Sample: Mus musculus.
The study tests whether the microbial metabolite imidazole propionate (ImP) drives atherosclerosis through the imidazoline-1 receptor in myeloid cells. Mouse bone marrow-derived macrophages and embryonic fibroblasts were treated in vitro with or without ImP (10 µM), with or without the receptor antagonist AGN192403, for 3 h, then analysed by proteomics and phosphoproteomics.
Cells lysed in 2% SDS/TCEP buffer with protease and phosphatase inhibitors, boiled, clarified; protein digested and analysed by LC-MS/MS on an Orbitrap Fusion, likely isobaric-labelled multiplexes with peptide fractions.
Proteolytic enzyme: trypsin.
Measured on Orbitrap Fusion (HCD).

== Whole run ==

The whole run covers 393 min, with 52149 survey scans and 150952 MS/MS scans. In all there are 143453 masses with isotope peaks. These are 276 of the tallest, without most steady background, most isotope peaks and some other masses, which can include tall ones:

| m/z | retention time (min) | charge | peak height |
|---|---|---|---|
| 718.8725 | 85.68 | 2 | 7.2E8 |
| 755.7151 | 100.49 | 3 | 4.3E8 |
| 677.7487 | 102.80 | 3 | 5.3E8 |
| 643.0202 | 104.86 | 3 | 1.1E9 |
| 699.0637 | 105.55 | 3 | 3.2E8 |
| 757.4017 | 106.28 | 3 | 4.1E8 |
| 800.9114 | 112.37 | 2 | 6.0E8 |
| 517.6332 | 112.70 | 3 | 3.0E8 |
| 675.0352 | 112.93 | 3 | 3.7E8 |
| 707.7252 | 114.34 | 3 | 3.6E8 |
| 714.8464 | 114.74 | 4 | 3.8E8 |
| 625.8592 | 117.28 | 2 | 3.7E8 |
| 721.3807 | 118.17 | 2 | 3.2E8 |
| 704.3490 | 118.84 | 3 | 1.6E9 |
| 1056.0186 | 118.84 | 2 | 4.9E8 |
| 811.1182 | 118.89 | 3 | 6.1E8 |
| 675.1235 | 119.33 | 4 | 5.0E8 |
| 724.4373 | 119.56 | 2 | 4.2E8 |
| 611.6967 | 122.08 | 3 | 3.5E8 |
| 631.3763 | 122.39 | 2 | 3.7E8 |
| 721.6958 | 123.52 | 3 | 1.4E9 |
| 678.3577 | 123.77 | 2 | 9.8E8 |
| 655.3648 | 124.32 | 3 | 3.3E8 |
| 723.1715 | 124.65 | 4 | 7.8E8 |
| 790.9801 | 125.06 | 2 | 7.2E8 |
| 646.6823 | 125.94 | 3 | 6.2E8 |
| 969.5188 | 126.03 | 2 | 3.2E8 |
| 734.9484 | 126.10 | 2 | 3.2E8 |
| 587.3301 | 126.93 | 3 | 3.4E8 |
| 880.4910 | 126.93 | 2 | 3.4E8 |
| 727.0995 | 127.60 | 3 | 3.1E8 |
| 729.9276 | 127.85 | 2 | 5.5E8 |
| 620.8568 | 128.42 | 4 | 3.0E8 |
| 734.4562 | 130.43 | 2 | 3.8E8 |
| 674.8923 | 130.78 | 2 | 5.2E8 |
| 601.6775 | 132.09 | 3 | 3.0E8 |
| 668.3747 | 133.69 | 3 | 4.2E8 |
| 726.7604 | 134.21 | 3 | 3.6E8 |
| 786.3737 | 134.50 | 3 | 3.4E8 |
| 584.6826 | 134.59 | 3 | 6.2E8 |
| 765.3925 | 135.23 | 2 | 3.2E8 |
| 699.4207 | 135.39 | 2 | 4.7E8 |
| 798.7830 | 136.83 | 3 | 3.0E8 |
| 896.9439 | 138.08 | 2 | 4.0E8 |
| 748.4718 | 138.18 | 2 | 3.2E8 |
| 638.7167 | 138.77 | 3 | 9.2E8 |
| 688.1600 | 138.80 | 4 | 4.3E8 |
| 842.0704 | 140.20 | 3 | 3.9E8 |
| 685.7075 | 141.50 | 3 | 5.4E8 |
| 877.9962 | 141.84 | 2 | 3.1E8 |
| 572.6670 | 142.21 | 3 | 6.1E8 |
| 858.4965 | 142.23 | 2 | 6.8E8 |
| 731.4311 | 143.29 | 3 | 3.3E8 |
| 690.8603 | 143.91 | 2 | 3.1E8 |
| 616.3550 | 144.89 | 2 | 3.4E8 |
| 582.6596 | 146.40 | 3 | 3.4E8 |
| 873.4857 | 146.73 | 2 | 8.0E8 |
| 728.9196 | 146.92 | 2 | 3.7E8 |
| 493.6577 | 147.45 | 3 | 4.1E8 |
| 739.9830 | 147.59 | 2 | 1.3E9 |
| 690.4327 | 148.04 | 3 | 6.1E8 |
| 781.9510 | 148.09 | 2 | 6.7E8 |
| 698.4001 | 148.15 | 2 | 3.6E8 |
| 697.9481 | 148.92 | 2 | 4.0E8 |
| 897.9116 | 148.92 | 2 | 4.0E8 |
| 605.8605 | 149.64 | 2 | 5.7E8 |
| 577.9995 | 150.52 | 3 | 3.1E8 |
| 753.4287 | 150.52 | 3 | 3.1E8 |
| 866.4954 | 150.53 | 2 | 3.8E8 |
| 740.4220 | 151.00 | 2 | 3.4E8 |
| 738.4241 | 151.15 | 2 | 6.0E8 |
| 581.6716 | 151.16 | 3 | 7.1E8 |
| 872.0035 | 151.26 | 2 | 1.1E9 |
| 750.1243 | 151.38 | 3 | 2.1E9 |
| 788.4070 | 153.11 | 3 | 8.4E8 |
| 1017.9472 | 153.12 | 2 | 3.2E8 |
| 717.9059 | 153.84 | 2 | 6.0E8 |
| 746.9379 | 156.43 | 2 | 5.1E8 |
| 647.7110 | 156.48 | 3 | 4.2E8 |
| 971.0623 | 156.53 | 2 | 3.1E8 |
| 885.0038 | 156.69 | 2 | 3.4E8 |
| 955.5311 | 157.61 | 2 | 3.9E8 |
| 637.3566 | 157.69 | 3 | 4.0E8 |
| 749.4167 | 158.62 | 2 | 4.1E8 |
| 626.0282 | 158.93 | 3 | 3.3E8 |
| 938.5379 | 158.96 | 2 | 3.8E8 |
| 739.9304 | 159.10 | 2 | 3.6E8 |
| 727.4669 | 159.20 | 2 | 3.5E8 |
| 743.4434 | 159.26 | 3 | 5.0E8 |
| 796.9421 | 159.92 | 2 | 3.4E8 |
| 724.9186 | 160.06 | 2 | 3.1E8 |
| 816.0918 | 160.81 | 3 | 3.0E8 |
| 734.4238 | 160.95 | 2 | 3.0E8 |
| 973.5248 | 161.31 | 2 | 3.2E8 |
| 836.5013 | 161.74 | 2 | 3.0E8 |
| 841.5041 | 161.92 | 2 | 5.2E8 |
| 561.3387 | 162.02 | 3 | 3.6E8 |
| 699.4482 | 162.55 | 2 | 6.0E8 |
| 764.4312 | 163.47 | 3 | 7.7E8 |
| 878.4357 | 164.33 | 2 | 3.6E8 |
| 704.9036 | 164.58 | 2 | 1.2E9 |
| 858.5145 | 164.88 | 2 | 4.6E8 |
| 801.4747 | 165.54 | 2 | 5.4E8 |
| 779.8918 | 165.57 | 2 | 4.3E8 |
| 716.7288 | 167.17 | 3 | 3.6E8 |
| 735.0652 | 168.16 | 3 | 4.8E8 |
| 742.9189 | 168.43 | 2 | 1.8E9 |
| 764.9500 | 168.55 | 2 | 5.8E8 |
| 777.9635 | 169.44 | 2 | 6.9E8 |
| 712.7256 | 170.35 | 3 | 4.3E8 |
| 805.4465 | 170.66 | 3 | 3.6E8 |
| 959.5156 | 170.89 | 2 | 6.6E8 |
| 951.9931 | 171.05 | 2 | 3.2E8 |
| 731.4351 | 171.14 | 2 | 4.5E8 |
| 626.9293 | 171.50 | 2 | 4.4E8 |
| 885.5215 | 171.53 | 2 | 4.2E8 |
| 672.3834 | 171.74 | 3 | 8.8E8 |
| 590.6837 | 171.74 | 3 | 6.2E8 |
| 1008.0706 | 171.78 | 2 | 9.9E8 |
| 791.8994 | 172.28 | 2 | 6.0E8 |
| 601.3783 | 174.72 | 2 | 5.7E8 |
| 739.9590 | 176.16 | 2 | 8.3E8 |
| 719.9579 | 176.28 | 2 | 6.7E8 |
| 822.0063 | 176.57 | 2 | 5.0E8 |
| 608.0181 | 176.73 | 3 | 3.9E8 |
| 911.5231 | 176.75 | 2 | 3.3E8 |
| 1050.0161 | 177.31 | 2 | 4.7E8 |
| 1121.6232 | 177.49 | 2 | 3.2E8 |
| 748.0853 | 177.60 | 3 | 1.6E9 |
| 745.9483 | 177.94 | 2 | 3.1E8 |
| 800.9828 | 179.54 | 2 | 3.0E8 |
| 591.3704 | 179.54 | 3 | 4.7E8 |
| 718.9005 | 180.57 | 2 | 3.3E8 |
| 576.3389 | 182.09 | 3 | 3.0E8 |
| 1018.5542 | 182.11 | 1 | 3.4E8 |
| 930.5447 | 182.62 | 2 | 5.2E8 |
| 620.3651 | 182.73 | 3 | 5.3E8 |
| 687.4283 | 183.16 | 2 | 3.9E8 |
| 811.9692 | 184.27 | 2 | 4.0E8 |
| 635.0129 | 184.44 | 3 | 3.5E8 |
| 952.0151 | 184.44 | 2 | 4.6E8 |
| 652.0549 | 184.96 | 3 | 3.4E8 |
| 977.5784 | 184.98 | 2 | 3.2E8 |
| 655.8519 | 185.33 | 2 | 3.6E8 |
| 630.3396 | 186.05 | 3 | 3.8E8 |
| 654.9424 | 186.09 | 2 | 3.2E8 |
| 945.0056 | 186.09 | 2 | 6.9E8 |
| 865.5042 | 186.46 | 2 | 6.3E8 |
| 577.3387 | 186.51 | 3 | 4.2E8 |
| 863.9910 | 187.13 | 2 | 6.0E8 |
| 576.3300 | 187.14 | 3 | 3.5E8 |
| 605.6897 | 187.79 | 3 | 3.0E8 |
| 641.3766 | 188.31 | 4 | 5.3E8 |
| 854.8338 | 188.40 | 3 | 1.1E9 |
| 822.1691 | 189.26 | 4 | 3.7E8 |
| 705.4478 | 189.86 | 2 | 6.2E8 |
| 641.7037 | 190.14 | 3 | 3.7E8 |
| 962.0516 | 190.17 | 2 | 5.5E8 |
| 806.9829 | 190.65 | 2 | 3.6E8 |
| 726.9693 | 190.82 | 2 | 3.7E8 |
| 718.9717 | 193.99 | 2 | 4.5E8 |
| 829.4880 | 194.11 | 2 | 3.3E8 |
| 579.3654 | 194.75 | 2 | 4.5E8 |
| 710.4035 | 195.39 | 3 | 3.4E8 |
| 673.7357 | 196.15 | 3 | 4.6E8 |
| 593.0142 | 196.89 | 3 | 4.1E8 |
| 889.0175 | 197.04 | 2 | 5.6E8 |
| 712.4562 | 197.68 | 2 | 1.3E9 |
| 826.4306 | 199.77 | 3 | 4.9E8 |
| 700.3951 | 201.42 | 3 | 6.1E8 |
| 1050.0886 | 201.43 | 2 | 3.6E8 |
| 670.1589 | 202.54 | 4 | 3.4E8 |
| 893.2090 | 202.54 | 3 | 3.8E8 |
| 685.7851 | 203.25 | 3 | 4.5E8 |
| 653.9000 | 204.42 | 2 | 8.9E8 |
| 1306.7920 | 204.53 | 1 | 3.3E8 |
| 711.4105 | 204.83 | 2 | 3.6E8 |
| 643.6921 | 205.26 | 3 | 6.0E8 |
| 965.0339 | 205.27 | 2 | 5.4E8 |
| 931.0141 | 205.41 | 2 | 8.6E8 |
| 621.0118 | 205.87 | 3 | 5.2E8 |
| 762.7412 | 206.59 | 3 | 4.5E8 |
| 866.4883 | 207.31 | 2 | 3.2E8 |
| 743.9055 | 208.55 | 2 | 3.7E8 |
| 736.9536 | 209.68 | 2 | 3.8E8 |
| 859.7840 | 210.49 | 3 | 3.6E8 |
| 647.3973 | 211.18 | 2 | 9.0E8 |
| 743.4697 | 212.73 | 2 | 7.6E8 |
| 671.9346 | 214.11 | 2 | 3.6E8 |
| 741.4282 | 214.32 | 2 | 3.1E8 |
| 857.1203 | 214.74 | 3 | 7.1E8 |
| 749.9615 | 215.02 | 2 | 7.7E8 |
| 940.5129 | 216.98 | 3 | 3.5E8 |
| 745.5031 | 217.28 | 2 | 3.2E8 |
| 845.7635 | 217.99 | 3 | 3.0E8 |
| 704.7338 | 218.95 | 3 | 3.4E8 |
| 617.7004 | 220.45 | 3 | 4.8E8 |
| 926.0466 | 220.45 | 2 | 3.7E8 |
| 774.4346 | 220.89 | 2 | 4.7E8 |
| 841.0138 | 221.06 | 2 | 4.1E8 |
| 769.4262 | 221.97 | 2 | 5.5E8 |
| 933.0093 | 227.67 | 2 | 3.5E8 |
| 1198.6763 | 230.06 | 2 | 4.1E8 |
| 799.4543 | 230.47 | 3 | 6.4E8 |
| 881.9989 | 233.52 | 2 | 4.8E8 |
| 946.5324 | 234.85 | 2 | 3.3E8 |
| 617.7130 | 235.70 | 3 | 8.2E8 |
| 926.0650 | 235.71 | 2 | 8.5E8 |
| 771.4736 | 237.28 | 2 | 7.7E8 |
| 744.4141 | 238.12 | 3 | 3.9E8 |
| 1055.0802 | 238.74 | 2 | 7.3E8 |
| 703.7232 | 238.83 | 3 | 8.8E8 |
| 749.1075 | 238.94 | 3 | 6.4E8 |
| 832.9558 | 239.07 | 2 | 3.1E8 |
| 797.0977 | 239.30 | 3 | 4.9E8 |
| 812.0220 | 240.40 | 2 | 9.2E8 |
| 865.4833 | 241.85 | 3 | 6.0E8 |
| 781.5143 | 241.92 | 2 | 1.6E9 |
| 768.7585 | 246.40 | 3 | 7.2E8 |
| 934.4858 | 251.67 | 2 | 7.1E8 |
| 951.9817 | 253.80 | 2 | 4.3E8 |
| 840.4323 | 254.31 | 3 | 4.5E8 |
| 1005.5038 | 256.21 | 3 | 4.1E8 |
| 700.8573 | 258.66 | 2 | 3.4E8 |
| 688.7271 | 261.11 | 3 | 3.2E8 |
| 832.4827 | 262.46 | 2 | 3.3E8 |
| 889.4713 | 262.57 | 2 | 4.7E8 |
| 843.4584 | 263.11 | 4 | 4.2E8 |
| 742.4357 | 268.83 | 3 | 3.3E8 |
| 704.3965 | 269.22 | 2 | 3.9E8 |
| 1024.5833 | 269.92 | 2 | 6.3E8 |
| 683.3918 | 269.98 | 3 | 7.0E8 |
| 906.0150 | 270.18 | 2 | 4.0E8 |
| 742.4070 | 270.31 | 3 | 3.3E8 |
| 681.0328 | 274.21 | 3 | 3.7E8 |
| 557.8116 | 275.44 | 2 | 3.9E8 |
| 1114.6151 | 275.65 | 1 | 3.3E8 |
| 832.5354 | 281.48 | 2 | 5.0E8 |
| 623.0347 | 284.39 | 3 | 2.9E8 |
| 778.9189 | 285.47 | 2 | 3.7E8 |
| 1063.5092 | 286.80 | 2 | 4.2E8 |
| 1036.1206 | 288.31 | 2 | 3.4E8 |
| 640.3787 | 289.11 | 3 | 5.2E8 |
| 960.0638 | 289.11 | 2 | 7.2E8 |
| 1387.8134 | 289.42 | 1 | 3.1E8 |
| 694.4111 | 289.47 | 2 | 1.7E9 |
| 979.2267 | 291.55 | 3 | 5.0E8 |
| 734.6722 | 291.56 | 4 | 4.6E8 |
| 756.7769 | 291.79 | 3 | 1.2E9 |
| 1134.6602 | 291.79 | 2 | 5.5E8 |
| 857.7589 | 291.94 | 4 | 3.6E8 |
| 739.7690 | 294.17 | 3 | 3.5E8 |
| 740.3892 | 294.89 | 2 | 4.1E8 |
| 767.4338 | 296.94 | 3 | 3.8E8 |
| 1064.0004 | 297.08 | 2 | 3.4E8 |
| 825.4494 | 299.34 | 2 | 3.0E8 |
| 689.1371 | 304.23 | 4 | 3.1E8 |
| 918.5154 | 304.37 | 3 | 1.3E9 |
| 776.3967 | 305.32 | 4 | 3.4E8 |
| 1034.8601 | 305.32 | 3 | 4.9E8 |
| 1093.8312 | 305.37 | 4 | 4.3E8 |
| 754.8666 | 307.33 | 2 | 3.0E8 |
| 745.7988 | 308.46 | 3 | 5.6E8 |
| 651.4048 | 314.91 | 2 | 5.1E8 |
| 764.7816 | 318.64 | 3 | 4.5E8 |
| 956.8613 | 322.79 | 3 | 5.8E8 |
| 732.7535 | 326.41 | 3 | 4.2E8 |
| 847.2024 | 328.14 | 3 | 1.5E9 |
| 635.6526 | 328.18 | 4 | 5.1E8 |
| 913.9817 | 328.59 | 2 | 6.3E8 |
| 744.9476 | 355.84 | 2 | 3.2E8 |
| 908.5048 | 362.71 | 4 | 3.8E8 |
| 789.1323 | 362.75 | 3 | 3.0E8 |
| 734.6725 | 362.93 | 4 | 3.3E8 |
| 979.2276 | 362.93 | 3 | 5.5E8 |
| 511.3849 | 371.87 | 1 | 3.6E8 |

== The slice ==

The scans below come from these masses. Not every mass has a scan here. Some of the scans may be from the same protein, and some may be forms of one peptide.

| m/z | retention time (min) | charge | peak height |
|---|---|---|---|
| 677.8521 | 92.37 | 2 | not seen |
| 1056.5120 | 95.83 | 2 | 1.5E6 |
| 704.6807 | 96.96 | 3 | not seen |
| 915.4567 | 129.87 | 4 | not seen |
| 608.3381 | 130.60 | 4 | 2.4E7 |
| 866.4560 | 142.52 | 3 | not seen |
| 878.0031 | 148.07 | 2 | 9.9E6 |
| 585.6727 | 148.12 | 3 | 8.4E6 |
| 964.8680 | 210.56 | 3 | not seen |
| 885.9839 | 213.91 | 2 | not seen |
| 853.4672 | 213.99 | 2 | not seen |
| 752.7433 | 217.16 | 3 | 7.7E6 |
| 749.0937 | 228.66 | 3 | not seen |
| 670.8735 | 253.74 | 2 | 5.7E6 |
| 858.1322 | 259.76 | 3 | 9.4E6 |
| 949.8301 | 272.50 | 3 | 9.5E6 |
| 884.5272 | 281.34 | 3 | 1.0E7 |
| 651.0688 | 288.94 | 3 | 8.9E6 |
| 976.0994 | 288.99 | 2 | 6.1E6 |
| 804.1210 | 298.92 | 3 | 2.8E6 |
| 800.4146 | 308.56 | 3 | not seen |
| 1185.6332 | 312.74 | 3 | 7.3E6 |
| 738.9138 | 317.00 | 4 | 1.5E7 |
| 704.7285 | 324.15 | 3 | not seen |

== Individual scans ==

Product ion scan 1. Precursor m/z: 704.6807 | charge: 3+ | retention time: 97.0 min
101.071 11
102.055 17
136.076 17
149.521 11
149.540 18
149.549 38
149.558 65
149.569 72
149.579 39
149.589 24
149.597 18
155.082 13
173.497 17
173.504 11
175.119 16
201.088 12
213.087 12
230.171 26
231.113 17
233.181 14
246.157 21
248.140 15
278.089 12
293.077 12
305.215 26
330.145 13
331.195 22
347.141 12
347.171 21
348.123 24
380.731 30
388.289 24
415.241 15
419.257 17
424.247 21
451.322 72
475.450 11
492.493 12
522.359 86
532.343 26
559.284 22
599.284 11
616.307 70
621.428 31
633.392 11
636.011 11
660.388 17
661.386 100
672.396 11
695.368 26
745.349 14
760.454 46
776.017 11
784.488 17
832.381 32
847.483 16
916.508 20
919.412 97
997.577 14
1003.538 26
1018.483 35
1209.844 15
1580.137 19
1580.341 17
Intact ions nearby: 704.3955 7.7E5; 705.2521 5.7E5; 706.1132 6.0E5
Rank 1: [+304.2071]-NLEVSSC[+57.0215]VSSEGPSEAR
Probability: 99%
From: 182 kDa tankyrase-1-binding protein (Tnks1bp1, P58871)
Labelled peaks: 102.055 imm(E), 175.119 y1, 246.157 y2, 305.215 intact tag, 347.141 SC[+57.0215]V internal, 419.257 b1, 532.343 b2, 559.284 y5, 599.284 y6-NH3, 616.307 y6, 633.392 a3, 661.386 b3, 745.349 y7, 760.454 b4, 832.381 y8, 847.483 b5, 916.508 b6-H2O, 919.412 y9, 1018.483 y10

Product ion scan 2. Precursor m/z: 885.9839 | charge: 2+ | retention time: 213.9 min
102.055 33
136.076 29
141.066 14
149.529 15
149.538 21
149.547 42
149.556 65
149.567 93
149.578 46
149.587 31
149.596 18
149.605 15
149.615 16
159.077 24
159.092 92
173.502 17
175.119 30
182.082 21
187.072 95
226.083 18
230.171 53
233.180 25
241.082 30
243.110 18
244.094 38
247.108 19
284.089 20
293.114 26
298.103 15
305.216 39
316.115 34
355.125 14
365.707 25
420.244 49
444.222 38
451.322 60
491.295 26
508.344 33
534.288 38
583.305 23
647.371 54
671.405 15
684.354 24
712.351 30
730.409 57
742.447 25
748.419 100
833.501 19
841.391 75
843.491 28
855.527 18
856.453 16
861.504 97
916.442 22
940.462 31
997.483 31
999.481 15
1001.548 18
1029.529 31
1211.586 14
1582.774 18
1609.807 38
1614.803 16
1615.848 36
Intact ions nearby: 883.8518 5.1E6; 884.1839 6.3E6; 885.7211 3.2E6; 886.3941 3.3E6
Rank 1: [+304.2071]-SYETMLSFGK[+304.2071]
Probability: 90%
From: Receptor expression-enhancing protein 4 (Reep4, Q8K072)
Labelled peaks: 102.055 imm(E), 136.076 imm(Y), 305.216 intact tag, 451.322 y1, 508.344 y2, 684.354 b3, 742.447 y4, 855.527 y5, 916.442 b5, 1029.529 b6

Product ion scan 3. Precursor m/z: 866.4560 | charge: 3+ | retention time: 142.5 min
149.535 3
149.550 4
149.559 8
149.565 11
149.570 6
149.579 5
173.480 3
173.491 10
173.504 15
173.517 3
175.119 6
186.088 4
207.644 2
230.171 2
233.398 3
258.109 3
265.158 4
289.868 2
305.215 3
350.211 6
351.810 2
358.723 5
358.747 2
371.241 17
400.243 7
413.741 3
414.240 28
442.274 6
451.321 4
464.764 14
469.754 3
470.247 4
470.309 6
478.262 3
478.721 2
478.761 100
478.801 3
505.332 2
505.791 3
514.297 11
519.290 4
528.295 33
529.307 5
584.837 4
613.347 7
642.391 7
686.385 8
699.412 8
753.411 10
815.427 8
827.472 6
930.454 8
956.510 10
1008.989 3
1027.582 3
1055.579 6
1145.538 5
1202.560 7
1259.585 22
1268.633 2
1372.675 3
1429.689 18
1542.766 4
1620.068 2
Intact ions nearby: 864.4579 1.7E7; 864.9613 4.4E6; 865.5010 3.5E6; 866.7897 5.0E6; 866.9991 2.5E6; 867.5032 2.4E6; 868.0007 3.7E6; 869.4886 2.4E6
Rank 1: [+304.2071]-HSLGQEVIGIGGSQDESEVPVR
Probability: 99%
From: 182 kDa tankyrase-1-binding protein (Tnks1bp1, P58871)
Labelled peaks: 175.119 y1, 186.088 GQ internal, 258.109 QE internal, 265.158 b2²⁺, 305.215 intact tag, 350.211 b4²⁺, 371.241 y3, 414.240 b5²⁺, 442.274 b1, 469.754 b6-H2O²⁺, 470.247 b6-NH3²⁺, 470.309 y4, 478.761 b6²⁺, 519.290 b7-H2O²⁺, 528.295 b7²⁺, 529.307 b2, 584.837 b8²⁺, 613.347 b9²⁺, 642.391 b3, 686.385 y6, 699.412 b4, 815.427 y7, 827.472 b5, 930.454 y8, 956.510 b6, 1027.582 a7, 1055.579 b7, 1145.538 y10, 1202.560 y11, 1259.585 y12, 1372.675 y13, 1429.689 y14, 1542.766 y15

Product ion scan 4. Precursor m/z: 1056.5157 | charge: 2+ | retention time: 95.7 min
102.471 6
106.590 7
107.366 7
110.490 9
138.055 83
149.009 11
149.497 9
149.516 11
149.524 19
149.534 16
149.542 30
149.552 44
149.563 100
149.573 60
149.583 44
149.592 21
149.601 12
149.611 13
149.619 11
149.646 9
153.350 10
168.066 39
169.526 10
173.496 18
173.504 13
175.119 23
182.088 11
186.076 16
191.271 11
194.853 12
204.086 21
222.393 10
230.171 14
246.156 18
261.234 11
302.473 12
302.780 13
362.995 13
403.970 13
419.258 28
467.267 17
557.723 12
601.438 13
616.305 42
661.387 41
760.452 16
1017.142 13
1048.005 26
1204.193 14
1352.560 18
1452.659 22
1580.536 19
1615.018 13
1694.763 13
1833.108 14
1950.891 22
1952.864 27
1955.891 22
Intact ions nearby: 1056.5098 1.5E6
The same neutral mass as scan 1, at another charge. Shared peaks include scan 1's b1, b3, b4, y1, y2 and y6.
Rank 1: [+304.2071]-NLEVSSC[+57.0215]VSSEGPSEAR
Probability: 90%
From: 182 kDa tankyrase-1-binding protein (Tnks1bp1, P58871)
Labelled peaks: 175.119 y1, 246.156 y2, 419.258 b1, 616.305 y6, 661.387 b3, 760.452 b4, 1048.005 prec-NH3²⁺

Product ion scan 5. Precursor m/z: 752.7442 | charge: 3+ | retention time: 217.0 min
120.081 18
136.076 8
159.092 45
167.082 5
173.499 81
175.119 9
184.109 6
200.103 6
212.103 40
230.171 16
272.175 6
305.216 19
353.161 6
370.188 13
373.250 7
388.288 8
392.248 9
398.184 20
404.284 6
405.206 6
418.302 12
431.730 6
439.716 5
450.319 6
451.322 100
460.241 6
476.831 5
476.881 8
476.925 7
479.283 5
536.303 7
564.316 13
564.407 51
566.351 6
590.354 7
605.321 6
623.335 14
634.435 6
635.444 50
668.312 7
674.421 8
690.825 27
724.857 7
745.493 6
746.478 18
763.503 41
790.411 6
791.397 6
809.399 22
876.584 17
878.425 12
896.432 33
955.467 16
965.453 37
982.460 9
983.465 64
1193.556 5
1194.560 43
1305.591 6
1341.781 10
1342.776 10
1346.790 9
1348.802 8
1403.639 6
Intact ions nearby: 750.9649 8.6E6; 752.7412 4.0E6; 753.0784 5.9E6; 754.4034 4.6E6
Rank 1: [+304.2071]-SSGSEGSSPNWLQALK[+304.2071]
Probability: 99%
From: 182 kDa tankyrase-1-binding protein (Tnks1bp1, P58871)
Labelled peaks: 159.092 imm(W), 184.109 PN-CO internal, 200.103 QA internal, 212.103 PN internal, 305.216 intact tag, 392.248 b1, 398.184 PNW internal, 451.322 y1, 479.283 b2, 536.303 b3, 564.407 y2, 605.321 b4-H2O, 623.335 b4, 635.444 y3, 745.493 y4-H2O, 746.478 y4-NH3, 763.503 y4, 809.399 b6, 876.584 y5, 878.425 b7-H2O, 896.432 b7, 955.467 a8, 965.453 b8-H2O, 983.465 b8, 1194.560 b10, 1342.776 y9-H2O

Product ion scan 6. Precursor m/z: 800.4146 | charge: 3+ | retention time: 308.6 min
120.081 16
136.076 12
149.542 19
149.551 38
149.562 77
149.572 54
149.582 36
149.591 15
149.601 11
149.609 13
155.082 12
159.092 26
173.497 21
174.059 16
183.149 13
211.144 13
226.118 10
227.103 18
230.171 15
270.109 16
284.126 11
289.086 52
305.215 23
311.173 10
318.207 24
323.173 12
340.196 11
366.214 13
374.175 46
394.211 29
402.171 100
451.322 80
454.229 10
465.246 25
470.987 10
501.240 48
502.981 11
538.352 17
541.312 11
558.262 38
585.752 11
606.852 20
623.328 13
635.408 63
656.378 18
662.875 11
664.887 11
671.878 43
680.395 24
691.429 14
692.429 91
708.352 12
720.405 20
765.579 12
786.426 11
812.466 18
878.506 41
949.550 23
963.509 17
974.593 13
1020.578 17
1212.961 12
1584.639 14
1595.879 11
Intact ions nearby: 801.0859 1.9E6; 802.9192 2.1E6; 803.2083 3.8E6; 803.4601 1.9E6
Rank 1: [+42.0106]-MDLVGVSSPEPGPAAAWGPSK[+304.2071]
Probability: 99%
From: Serine/threonine-protein kinase RIO3 (Riok3, Q9DBU3)
Labelled peaks: 155.082 PG internal, 159.092 imm(W), 174.059 b1, 226.118 GPA internal, 227.103 PE internal, 284.126 EPG internal, 289.086 b2, 305.215 intact tag, 311.173 PAAA internal, 318.207 y3²⁺, 323.173 PGPA internal, 374.175 a3, 394.211 PGPAA internal, 402.171 b3, 451.322 y1, 465.246 PGPAAA internal, 501.240 b4, 538.352 y2, 558.262 b5, 635.408 y3, 662.875 y11-H2O²⁺, 671.878 y11²⁺, 692.429 y4, 878.506 y5, 949.550 y6, 1020.578 y7

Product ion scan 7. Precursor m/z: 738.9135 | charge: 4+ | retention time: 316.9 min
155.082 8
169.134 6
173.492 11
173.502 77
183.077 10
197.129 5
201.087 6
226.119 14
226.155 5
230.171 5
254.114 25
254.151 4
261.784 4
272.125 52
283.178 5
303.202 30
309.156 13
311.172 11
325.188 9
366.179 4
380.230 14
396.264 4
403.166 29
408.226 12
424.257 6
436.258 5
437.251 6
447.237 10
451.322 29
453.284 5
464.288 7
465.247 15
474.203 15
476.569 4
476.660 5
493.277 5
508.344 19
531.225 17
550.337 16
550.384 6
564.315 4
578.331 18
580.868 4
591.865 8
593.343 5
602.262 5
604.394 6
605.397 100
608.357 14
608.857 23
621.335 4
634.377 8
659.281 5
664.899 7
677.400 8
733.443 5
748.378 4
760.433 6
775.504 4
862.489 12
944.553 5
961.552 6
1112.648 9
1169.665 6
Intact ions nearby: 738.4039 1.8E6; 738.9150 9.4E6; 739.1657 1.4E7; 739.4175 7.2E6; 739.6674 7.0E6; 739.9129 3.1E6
Rank 1: [+42.0106]-ASAMAGAGPAPGLPVAGGPVVPGPGVGIPGK[+304.2071]
Probability: 90%
From: RNA-binding protein 42 (Rbm42, Q91V81)
Labelled peaks: 155.082 GP internal, 169.134 PV-CO internal, 183.077 b2-H2O, 197.129 PV internal, 201.087 b2, 226.119 AGP internal, 254.114 b3-H2O, 254.151 GPV internal, 272.125 b3, 303.202 y3²⁺, 309.156 PGPG internal, 311.172 GGPV internal, 325.188 PVAG internal, 403.166 b4, 408.226 PGPGV internal, 424.257 PGVGI internal, 436.258 PAPGL internal, 451.322 y1, 464.288 PGLPV internal, 465.247 PGPGVG internal, 474.203 b5, 508.344 y2, 531.225 b6, 591.865 y10²⁺, 602.262 b7, 605.397 y3, 659.281 b8, 775.504 y5
Apparently also in the isolation window: [+304.2071]-ETVVEVPQVTWEDIGGLEDVK[+304.2071], 4+, precursor 738.40. Ions: 634.377 b3, 733.443 b4, 862.489 b5, 961.552 b6

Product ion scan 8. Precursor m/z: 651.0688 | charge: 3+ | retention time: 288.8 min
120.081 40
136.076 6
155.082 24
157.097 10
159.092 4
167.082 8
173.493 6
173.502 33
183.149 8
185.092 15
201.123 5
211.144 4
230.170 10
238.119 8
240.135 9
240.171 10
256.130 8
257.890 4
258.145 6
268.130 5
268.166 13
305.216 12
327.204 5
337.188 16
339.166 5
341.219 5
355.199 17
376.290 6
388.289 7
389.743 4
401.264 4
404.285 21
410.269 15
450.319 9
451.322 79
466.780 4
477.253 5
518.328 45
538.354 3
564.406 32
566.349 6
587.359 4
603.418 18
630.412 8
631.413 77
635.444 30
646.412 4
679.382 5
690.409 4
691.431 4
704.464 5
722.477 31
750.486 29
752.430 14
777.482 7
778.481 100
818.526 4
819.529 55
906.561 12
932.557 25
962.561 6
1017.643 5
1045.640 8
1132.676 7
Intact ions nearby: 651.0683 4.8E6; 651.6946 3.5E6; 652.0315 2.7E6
Rank 1: [+304.2071]-VNLFPGLSPSALK[+304.2071]
Probability: 99%
From: 182 kDa tankyrase-1-binding protein (Tnks1bp1, P58871)
Labelled peaks: 120.081 imm(F), 155.082 PG internal, 157.097 SP-CO internal, 167.082 SP-H2O internal, 185.092 SP internal, 201.123 LS internal, 238.119 PSA-H2O internal, 240.135 GLS-H2O internal, 256.130 PSA internal, 258.145 GLS internal, 268.166 PGL internal, 305.216 intact tag, 355.199 PGLS internal, 376.290 a1, 401.264 y5-H2O²⁺, 404.285 b1, 410.269 y5²⁺, 451.322 y1, 518.328 b2, 564.406 y2, 587.359 y9²⁺, 603.418 a3, 631.413 b3, 635.444 y3, 704.464 y4-H2O, 722.477 y4, 750.486 a4, 778.481 b4, 819.529 y5, 906.561 y6, 932.557 b6, 1017.643 a7, 1045.640 b7, 1132.676 b8

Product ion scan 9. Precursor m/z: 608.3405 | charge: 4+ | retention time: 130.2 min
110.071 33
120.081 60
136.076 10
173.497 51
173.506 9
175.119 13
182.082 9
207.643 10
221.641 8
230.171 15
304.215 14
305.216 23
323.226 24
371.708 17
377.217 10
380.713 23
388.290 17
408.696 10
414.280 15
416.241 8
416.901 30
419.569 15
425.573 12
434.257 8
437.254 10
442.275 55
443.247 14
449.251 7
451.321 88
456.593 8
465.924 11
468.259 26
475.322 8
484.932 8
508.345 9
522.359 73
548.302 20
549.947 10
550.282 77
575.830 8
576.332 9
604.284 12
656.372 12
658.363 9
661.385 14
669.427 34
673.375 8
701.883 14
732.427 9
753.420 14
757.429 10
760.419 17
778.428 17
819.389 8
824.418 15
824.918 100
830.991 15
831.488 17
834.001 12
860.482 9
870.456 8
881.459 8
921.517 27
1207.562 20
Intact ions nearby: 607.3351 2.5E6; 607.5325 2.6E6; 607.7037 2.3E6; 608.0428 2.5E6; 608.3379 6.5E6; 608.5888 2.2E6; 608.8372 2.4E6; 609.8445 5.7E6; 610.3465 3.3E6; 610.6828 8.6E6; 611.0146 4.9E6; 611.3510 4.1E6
Rank 1: [+304.2071]-SHDGDK[+304.2071]FIPAPPSSPLR as its M+1 isotope
Probability: 55%
From: CCR4-NOT transcription complex subunit 10 (Cnot10, Q8BH15), if the peptide is right
Labelled peaks: 110.071 imm(H), 120.081 imm(F), 175.119 y1, 305.216 intact tag, 377.217 y7²⁺, 408.696 b5²⁺, 416.901 b6³⁺, 465.924 b7³⁺, 656.372 y6, 753.420 y7, 921.517 y9

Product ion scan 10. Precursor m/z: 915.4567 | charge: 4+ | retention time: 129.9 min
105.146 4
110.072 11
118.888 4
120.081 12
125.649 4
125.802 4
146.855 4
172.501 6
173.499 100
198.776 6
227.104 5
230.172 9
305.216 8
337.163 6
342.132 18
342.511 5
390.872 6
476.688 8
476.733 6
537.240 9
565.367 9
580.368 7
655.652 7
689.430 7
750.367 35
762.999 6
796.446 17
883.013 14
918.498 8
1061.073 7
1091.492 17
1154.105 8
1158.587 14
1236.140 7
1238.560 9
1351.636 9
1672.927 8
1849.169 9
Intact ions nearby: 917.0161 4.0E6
Rank 1: [+304.2071]-NDDTPEDFLTDQQDEK[+304.2071]PEHSEEK[+304.2071]
Probability: 90%
From: Surfeit locus protein 2 (Surf2, P09926)
Labelled peaks: 110.072 imm(H), 120.081 imm(F), 305.216 intact tag, 342.132 PED internal, 580.368 y2, 750.367 b4, 796.446 y4, 918.498 y10²⁺, 1091.492 b7, 1238.560 b8, 1351.636 b9

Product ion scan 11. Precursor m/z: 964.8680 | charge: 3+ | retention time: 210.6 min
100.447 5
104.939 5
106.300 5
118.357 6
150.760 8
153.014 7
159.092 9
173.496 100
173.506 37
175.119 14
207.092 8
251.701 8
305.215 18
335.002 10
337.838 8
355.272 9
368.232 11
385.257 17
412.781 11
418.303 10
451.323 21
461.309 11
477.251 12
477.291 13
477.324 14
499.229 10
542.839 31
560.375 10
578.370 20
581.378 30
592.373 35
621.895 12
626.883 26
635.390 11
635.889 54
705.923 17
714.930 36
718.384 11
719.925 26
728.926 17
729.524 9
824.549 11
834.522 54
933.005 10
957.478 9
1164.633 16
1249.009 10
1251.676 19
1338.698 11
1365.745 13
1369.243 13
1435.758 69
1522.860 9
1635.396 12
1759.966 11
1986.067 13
Rank 1: none found
Seems to contain ions of: [+304.2071]-SK[+304.2071]PYVSWPSSGGSEPGVPVPLR, 3+, precursor 964.54. Ions: 175.119 y1, 385.257 y3, 581.378 y5, 824.549 b2, 834.522 y8, 1164.633 y12, 1251.676 y13, 1338.698 y14, 1435.758 y15

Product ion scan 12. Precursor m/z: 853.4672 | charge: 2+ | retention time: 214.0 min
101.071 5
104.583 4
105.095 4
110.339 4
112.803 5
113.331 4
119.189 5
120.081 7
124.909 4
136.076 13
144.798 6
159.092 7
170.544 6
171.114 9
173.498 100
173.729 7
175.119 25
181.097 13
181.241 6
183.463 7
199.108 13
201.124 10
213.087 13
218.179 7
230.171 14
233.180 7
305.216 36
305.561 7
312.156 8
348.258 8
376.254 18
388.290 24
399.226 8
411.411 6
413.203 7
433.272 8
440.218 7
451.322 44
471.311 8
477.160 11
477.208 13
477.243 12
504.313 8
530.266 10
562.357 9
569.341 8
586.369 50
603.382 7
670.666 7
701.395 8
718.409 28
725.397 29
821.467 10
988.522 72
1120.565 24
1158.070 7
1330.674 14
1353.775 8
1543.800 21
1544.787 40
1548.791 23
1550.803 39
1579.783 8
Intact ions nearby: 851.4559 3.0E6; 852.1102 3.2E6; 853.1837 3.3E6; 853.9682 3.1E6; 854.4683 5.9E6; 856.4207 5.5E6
Rank 1: [+304.2071]-AGAVDWTDQLGLR
Probability: 99%
From: 182 kDa tankyrase-1-binding protein (Tnks1bp1, P58871)
Labelled peaks: 101.071 imm(Q), 159.092 imm(W), 175.119 y1, 305.216 intact tag, 348.258 a1, 376.254 b1, 433.272 b2, 504.313 b3, 569.341 y5-NH3, 586.369 y5, 603.382 b4, 701.395 y6, 718.409 b5, 988.522 y8, 1120.565 b8, 1330.674 y12

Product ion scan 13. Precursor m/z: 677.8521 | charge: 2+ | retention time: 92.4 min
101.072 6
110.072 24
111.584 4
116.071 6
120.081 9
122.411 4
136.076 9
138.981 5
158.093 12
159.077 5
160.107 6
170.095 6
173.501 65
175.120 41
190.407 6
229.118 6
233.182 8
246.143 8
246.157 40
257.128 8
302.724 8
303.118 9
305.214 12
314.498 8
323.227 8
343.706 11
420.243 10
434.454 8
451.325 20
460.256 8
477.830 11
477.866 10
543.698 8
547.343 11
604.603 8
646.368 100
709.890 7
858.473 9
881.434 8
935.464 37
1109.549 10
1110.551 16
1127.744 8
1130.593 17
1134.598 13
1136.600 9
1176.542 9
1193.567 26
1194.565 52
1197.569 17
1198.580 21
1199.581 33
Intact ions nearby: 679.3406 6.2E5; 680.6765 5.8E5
Rank 1: [+304.2071]-DWTSSVEAR
Probability: 98%
From: 182 kDa tankyrase-1-binding protein (Tnks1bp1, P58871)
Labelled peaks: 158.093 y1-NH3, 175.120 y1, 246.157 y2, 305.214 intact tag, 420.243 b1, 881.434 b5, 935.464 y8, 1109.549 b7

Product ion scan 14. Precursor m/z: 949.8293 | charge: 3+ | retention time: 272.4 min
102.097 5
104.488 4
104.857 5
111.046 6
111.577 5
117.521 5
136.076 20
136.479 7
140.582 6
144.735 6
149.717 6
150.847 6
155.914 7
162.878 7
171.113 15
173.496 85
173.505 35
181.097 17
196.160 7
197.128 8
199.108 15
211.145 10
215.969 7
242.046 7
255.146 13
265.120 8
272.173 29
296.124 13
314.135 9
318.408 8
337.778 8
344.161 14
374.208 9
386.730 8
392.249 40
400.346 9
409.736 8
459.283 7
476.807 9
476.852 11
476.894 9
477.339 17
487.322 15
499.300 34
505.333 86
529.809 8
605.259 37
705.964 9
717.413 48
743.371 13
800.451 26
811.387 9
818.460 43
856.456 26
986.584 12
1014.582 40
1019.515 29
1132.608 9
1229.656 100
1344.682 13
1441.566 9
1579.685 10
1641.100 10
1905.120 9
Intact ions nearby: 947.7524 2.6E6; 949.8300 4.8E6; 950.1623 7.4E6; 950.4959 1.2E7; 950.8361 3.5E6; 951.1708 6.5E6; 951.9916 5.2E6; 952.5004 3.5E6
Rank 1: [+304.2071]-SIPDTPVPTYQDPLYLEDQVPR
Probability: 99%
From: Receptor expression-enhancing protein 4 (Reep4, Q8K072)
Labelled peaks: 136.076 imm(Y), 171.113 TP-CO internal, 181.097 TP-H2O internal, 197.128 PV internal, 199.108 TP internal, 211.145 IP internal, 255.146 y2-NH3, 265.120 TY internal, 272.173 y2, 296.124 PDT-H2O internal, 314.135 PDT internal, 374.208 PLY internal, 392.249 b1, 477.339 a2, 487.322 b2-H2O, 499.300 y4, 505.333 b2, 605.259 PTYQD internal, 717.413 b4, 743.371 y6, 800.451 b5-H2O, 818.460 b5, 856.456 y7, 986.584 a7, 1014.582 b7, 1019.515 y8, 1132.608 y9, 1229.656 y10, 1344.682 y11

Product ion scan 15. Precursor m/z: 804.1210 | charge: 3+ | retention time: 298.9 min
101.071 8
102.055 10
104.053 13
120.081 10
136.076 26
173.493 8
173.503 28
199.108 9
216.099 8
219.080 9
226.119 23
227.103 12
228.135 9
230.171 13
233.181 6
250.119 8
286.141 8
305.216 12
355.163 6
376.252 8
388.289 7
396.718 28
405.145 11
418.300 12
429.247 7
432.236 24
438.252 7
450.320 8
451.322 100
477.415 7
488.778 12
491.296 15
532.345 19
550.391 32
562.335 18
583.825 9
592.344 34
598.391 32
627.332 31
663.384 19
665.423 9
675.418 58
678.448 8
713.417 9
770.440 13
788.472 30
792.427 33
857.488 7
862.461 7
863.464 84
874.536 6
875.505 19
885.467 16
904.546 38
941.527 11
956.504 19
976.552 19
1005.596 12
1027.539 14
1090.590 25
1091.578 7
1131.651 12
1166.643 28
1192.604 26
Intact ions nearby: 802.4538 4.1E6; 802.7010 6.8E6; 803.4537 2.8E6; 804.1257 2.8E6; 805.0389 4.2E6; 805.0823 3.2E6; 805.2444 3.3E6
Rank 1: [+304.2071]-AWLISQQIPQFEDVK[+304.2071]
Probability: 90%
From: MAU2 chromatid cohesion factor homolog (Mau2, Q9D2X5)
Labelled peaks: 101.071 imm(Q), 102.055 imm(E), 120.081 imm(F), 305.216 intact tag, 376.252 b1, 451.322 y1, 550.391 y2, 562.335 b2, 583.825 y7²⁺, 665.423 y3, 675.418 b3, 941.527 y5, 1131.651 b7, 1166.643 y7
Apparently also in the isolation window: [+304.2071]-WTPVSMADLVTPEQVK[+304.2071], 3+, precursor 803.79. Ions: 592.344 b2, 678.448 y3, 904.546 y5, 1005.596 y6, 1192.604 b8

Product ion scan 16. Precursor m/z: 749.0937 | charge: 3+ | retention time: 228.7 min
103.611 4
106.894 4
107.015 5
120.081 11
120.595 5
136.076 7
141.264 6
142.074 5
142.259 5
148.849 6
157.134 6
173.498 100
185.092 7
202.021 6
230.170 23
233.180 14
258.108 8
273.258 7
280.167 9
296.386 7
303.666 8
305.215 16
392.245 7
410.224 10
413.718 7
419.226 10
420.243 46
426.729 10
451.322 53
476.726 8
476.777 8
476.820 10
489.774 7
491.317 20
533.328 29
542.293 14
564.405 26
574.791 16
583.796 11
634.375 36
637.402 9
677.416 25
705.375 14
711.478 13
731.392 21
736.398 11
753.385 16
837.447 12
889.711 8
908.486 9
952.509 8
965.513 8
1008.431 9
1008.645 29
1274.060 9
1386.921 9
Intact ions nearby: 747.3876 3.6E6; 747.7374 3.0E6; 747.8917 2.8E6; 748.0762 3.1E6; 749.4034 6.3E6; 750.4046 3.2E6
Rank 1: [+304.2071]-SVMNTAGNSAPSLFLK[+304.2071]
Probability: 90%
From: CCR4-NOT transcription complex subunit 10 (Cnot10, Q8BH15)
Labelled peaks: 120.081 imm(F), 305.215 intact tag, 392.245 b1, 451.322 y1, 491.317 b2, 564.405 y2, 711.478 y3, 736.398 b4, 837.447 b5, 908.486 b6, 965.513 b7, 1008.645 y6

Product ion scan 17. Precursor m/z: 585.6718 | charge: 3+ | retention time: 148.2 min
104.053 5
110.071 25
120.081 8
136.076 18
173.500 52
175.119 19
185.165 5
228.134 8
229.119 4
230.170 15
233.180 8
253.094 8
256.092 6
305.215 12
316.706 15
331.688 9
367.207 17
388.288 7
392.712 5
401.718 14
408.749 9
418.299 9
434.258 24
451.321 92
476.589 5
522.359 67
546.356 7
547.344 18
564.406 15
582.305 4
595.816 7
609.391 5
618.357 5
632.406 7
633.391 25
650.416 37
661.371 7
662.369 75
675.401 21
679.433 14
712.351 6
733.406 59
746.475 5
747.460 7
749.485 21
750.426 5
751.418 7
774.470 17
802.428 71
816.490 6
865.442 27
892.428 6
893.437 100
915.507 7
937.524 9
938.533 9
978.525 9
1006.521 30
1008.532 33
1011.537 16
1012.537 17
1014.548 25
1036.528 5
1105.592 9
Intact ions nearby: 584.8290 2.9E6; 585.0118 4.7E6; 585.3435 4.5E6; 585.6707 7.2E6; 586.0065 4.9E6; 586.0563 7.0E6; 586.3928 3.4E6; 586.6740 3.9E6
Rank 1: [+304.2071]-EIDAC[+57.0215]IVQAK[+304.2071]
Probability: 99%
From: Receptor expression-enhancing protein 4 (Reep4, Q8K072)
Labelled peaks: 228.134 VQ internal, 229.119 ID internal, 305.215 intact tag, 434.258 b1, 451.321 y1, 522.359 y2, 547.344 b2, 632.406 y3-H2O, 633.391 y3-NH3, 650.416 y3, 662.369 b3, 733.406 b4, 749.485 y4, 865.442 a5, 893.437 b5, 978.525 a6, 1006.521 b6, 1105.592 b7

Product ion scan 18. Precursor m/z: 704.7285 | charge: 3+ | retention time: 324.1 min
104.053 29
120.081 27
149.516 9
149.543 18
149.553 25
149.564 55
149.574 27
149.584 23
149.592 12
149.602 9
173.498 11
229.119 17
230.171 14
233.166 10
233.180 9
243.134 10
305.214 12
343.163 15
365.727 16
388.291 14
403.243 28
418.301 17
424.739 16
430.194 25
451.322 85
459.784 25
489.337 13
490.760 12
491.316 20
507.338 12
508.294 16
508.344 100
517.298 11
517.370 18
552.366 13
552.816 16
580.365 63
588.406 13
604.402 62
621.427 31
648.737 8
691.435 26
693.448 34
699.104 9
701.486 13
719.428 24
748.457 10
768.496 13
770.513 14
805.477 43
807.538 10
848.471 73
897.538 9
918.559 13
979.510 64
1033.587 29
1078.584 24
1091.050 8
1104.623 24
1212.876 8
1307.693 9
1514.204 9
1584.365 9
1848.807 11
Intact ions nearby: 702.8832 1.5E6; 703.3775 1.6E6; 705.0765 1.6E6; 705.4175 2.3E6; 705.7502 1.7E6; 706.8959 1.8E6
Rank 1: unidentified
Seems to contain ions of: [+304.2071]-SVISGGLDALEFIGK[+304.2071], 3+, precursor 705.42. Ions: 451.322 y1, 491.316 b2, 508.344 y2, 604.402 b3, 621.427 y3, 691.435 b4, 748.457 b5, 768.496 y4, 805.477 b6, 897.538 y5, 918.559 b7, 1033.587 b8, 1104.623 b9

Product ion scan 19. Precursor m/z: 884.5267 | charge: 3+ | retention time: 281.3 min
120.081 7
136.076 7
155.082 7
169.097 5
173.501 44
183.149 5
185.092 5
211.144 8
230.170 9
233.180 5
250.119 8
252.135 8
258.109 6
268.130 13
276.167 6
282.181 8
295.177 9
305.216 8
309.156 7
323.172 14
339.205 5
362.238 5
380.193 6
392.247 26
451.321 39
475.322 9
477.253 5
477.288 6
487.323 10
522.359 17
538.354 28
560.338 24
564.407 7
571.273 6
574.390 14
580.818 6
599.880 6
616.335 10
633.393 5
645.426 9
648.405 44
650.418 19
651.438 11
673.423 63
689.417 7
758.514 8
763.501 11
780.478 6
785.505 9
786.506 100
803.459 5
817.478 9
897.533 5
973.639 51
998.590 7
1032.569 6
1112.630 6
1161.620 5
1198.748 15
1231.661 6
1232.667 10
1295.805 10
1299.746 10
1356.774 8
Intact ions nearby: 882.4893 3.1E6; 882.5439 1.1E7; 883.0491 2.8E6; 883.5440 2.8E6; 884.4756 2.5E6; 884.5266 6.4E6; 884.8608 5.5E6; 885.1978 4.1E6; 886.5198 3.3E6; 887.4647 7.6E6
Rank 1: [+304.2071]-SPALLPSTVEGPPGAPLLQAK[+304.2071]
Probability: 99%
From: 182 kDa tankyrase-1-binding protein (Tnks1bp1, P58871)
Labelled peaks: 155.082 GP internal, 169.097 PA internal, 183.149 LP-CO internal, 185.092 PS internal, 211.144 LP internal, 252.135 GPP internal, 282.181 PAL internal, 305.216 intact tag, 309.156 GPPG internal, 323.172 PPGA internal, 339.205 GAPL internal, 392.247 b1, 451.321 y1, 487.323 y6²⁺, 522.359 y2, 560.338 b3, 571.273 PSTVEG internal, 599.880 y9²⁺, 633.393 y3-NH3, 645.426 a4, 648.405 y10²⁺, 650.418 y3, 673.423 b4, 758.514 a5, 763.501 y4, 786.506 b5, 973.639 y6, 1198.748 y9, 1295.805 y10, 1299.746 b10, 1356.774 b11

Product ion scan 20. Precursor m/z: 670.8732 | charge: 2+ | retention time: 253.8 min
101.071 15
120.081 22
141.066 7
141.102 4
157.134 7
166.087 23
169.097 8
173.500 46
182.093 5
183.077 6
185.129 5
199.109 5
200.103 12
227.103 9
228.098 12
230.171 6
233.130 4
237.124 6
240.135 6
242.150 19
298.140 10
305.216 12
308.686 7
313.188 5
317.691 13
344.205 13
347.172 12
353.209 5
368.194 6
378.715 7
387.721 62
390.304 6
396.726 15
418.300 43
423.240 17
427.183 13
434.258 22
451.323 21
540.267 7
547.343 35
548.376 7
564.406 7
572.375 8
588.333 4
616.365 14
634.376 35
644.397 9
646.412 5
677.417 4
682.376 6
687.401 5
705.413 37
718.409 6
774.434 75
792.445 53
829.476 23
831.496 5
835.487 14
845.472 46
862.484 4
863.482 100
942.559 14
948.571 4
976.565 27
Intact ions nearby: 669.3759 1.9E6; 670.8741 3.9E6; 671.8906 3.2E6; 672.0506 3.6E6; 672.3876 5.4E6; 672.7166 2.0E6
Rank 1: [+304.2071]-ELSASALQAF
Probability: 99%
From: CCR4-NOT transcription complex subunit 10 (Cnot10, Q8BH15)
Labelled peaks: 101.071 imm(Q), 120.081 imm(F), 157.134 AL-CO internal, 166.087 y1, 185.129 AL internal, 200.103 QA internal, 237.124 y2, 242.150 LQ internal, 305.216 intact tag, 313.188 ALQ internal, 347.172 y3-H2O, 434.258 b1, 547.343 b2, 616.365 b3-H2O, 634.376 b3, 677.417 a4, 687.401 b4-H2O, 705.413 b4, 774.434 b5-H2O, 792.445 b5, 835.487 a6, 845.472 b6-H2O, 863.482 b6, 948.571 a7, 976.565 b7

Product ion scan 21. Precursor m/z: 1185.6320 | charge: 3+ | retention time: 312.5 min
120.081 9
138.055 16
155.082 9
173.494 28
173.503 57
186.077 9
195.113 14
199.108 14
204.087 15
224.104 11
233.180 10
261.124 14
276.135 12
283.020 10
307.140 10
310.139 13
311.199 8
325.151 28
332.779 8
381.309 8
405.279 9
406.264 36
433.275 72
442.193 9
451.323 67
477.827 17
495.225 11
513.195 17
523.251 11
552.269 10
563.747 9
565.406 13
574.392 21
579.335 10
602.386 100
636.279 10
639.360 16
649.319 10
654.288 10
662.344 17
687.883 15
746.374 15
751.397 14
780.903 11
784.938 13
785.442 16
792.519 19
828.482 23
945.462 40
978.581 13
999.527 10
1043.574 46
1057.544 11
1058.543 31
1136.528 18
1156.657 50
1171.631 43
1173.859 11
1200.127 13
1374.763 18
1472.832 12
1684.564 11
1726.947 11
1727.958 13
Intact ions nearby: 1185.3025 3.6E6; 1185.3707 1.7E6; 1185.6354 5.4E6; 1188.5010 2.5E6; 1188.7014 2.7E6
Rank 1: not identified
Seems to contain ions of: [+304.2071]-TPVPETNIPGSTPTMPYFSGPVADDLIK[+304.2071], 3+, precursor 1184.97. Ions: 451.323 y1, 602.386 b3, 792.519 y4, 828.482 b5, 978.581 y6, 1043.574 b7, 1156.657 b8

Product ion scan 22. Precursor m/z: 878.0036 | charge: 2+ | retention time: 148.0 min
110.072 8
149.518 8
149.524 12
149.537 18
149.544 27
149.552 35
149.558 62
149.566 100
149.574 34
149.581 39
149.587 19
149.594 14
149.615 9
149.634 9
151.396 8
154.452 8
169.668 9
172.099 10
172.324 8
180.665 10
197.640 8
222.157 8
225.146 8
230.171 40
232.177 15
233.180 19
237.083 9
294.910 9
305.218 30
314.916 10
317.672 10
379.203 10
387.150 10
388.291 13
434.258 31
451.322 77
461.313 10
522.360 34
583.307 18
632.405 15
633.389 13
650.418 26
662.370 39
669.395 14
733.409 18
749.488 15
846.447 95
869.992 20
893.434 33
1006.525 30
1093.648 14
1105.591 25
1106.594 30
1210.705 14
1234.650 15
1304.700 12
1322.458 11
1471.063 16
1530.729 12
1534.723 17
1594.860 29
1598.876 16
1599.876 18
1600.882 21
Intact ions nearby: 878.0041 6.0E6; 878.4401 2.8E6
The same neutral mass as scan 17, in a different charge state and at about the same time. Recurring here: that scan's b4, b5, b6, b7, y1, y2, y3 and y4.
Rank 1: [+304.2071]-EIDAC[+57.0215]IVQAK[+304.2071]
Probability: 99%
From: Receptor expression-enhancing protein 4 (Reep4, Q8K072)
Labelled peaks: 305.218 intact tag, 434.258 b1, 451.322 y1, 522.360 y2, 632.405 y3-H2O, 633.389 y3-NH3, 650.418 y3, 662.370 b3, 733.409 b4, 749.488 y4, 893.434 b5, 1006.525 b6, 1093.648 y7, 1105.591 b7, 1106.594 b7 13C, 1304.700 b9

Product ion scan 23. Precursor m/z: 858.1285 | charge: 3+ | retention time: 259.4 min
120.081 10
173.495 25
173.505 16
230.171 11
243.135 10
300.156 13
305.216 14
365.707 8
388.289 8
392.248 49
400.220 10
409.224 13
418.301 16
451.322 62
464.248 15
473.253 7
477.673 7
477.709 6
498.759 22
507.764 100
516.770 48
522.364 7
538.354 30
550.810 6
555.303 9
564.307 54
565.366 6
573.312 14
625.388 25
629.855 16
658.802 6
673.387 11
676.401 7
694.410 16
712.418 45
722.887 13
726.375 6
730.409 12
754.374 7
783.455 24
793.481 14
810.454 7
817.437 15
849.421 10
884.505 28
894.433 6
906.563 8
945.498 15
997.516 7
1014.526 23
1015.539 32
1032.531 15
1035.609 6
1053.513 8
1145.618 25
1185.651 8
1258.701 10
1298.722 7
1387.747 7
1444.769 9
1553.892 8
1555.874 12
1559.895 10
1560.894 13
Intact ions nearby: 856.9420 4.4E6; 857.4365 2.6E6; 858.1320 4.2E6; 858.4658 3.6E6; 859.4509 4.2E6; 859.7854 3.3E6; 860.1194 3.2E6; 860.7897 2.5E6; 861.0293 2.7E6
Rank 1: [+304.2071]-SPPSGSQSLLEGIMTASSSK[+304.2071]
Probability: 99%
From: 182 kDa tankyrase-1-binding protein (Tnks1bp1, P58871)
Labelled peaks: 243.135 LE internal, 300.156 LEG internal, 305.216 intact tag, 392.248 b1, 451.322 y1, 538.354 y2, 625.388 y3, 673.387 b4, 694.410 y4-H2O, 712.418 y4, 730.409 b5, 783.455 y5, 817.437 b6, 884.505 y6, 945.498 b7, 1014.526 b8-H2O, 1015.539 y7, 1032.531 b8, 1145.618 b9, 1185.651 y9, 1258.701 b10, 1387.747 b11, 1444.769 b12

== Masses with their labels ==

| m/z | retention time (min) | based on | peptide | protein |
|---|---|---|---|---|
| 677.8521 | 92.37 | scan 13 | [+304.2071]-DWTSSVEAR | Tnks1bp1 |
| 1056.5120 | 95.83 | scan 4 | [+304.2071]-NLEVSSC[+57.0215]VSSEGPSEAR | Tnks1bp1 |
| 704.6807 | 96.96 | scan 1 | [+304.2071]-NLEVSSC[+57.0215]VSSEGPSEAR | Tnks1bp1 |
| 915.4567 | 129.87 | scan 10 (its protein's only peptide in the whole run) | [+304.2071]-NDDTPEDFLTDQQDEK[+304.2071]PEHSEEK[+304.2071] | Surf2 (rests on one peptide) |
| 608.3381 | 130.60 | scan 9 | [+304.2071]-SHDGDK[+304.2071]FIPAPPSSPLR as its M+1 isotope (uncertain) | Cnot10, if the peptide is right |
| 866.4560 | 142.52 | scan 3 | [+304.2071]-HSLGQEVIGIGGSQDESEVPVR | Tnks1bp1 |
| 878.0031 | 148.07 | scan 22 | [+304.2071]-EIDAC[+57.0215]IVQAK[+304.2071] | Reep4 |
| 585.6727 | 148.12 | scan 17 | [+304.2071]-EIDAC[+57.0215]IVQAK[+304.2071] | Reep4 |
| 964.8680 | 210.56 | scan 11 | unknown | - |
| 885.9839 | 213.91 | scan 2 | [+304.2071]-SYETMLSFGK[+304.2071] | Reep4 |
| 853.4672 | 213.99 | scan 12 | [+304.2071]-AGAVDWTDQLGLR | Tnks1bp1 |
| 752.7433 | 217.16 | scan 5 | [+304.2071]-SSGSEGSSPNWLQALK[+304.2071] | Tnks1bp1 |
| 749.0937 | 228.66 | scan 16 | [+304.2071]-SVMNTAGNSAPSLFLK[+304.2071] | Cnot10 |
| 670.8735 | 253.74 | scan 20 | [+304.2071]-ELSASALQAF | Cnot10 |
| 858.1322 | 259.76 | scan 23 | [+304.2071]-SPPSGSQSLLEGIMTASSSK[+304.2071] | Tnks1bp1 |
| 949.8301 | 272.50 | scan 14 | [+304.2071]-SIPDTPVPTYQDPLYLEDQVPR | Reep4 |
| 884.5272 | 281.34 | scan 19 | [+304.2071]-SPALLPSTVEGPPGAPLLQAK[+304.2071] | Tnks1bp1 |
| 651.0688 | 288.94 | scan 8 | [+304.2071]-VNLFPGLSPSALK[+304.2071] | Tnks1bp1 |
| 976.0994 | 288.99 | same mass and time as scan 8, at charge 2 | [+304.2071]-VNLFPGLSPSALK[+304.2071] | Tnks1bp1 |
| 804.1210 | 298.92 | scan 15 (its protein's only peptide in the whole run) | [+304.2071]-AWLISQQIPQFEDVK[+304.2071] | Mau2 (rests on one peptide) |
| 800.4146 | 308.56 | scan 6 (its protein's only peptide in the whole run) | [+42.0106]-MDLVGVSSPEPGPAAAWGPSK[+304.2071] | Riok3 (rests on one peptide) |
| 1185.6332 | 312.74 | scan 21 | unknown | - |
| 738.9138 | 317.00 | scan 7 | [+42.0106]-ASAMAGAGPAPGLPVAGGPVVPGPGVGIPGK[+304.2071] | Rbm42 |
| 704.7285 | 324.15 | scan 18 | unknown | - |

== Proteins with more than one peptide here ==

- Scans 1, 3, 4, 5, 8, 12, 13, 19 and 23: 8 peptides of 182 kDa tankyrase-1-binding protein (Tnks1bp1, P58871). These scans cover residues 568-588, 795-816, 1149-1178, 1219-1227, 1437-1456, 1636-1648 and 1699-1714 of its 1720 residues.
- Scans 2, 14, 17 and 22: 3 peptides of Receptor expression-enhancing protein 4 (Reep4, Q8K072). These scans cover residues 102-111, 114-123 and 158-179 of its 257 residues.
- Scans 16 and 20: 2 peptides of CCR4-NOT transcription complex subunit 10 (Cnot10, Q8BH15). These scans cover residues 29-38 and 241-256 of its 744 residues. Scan 9 may belong here too.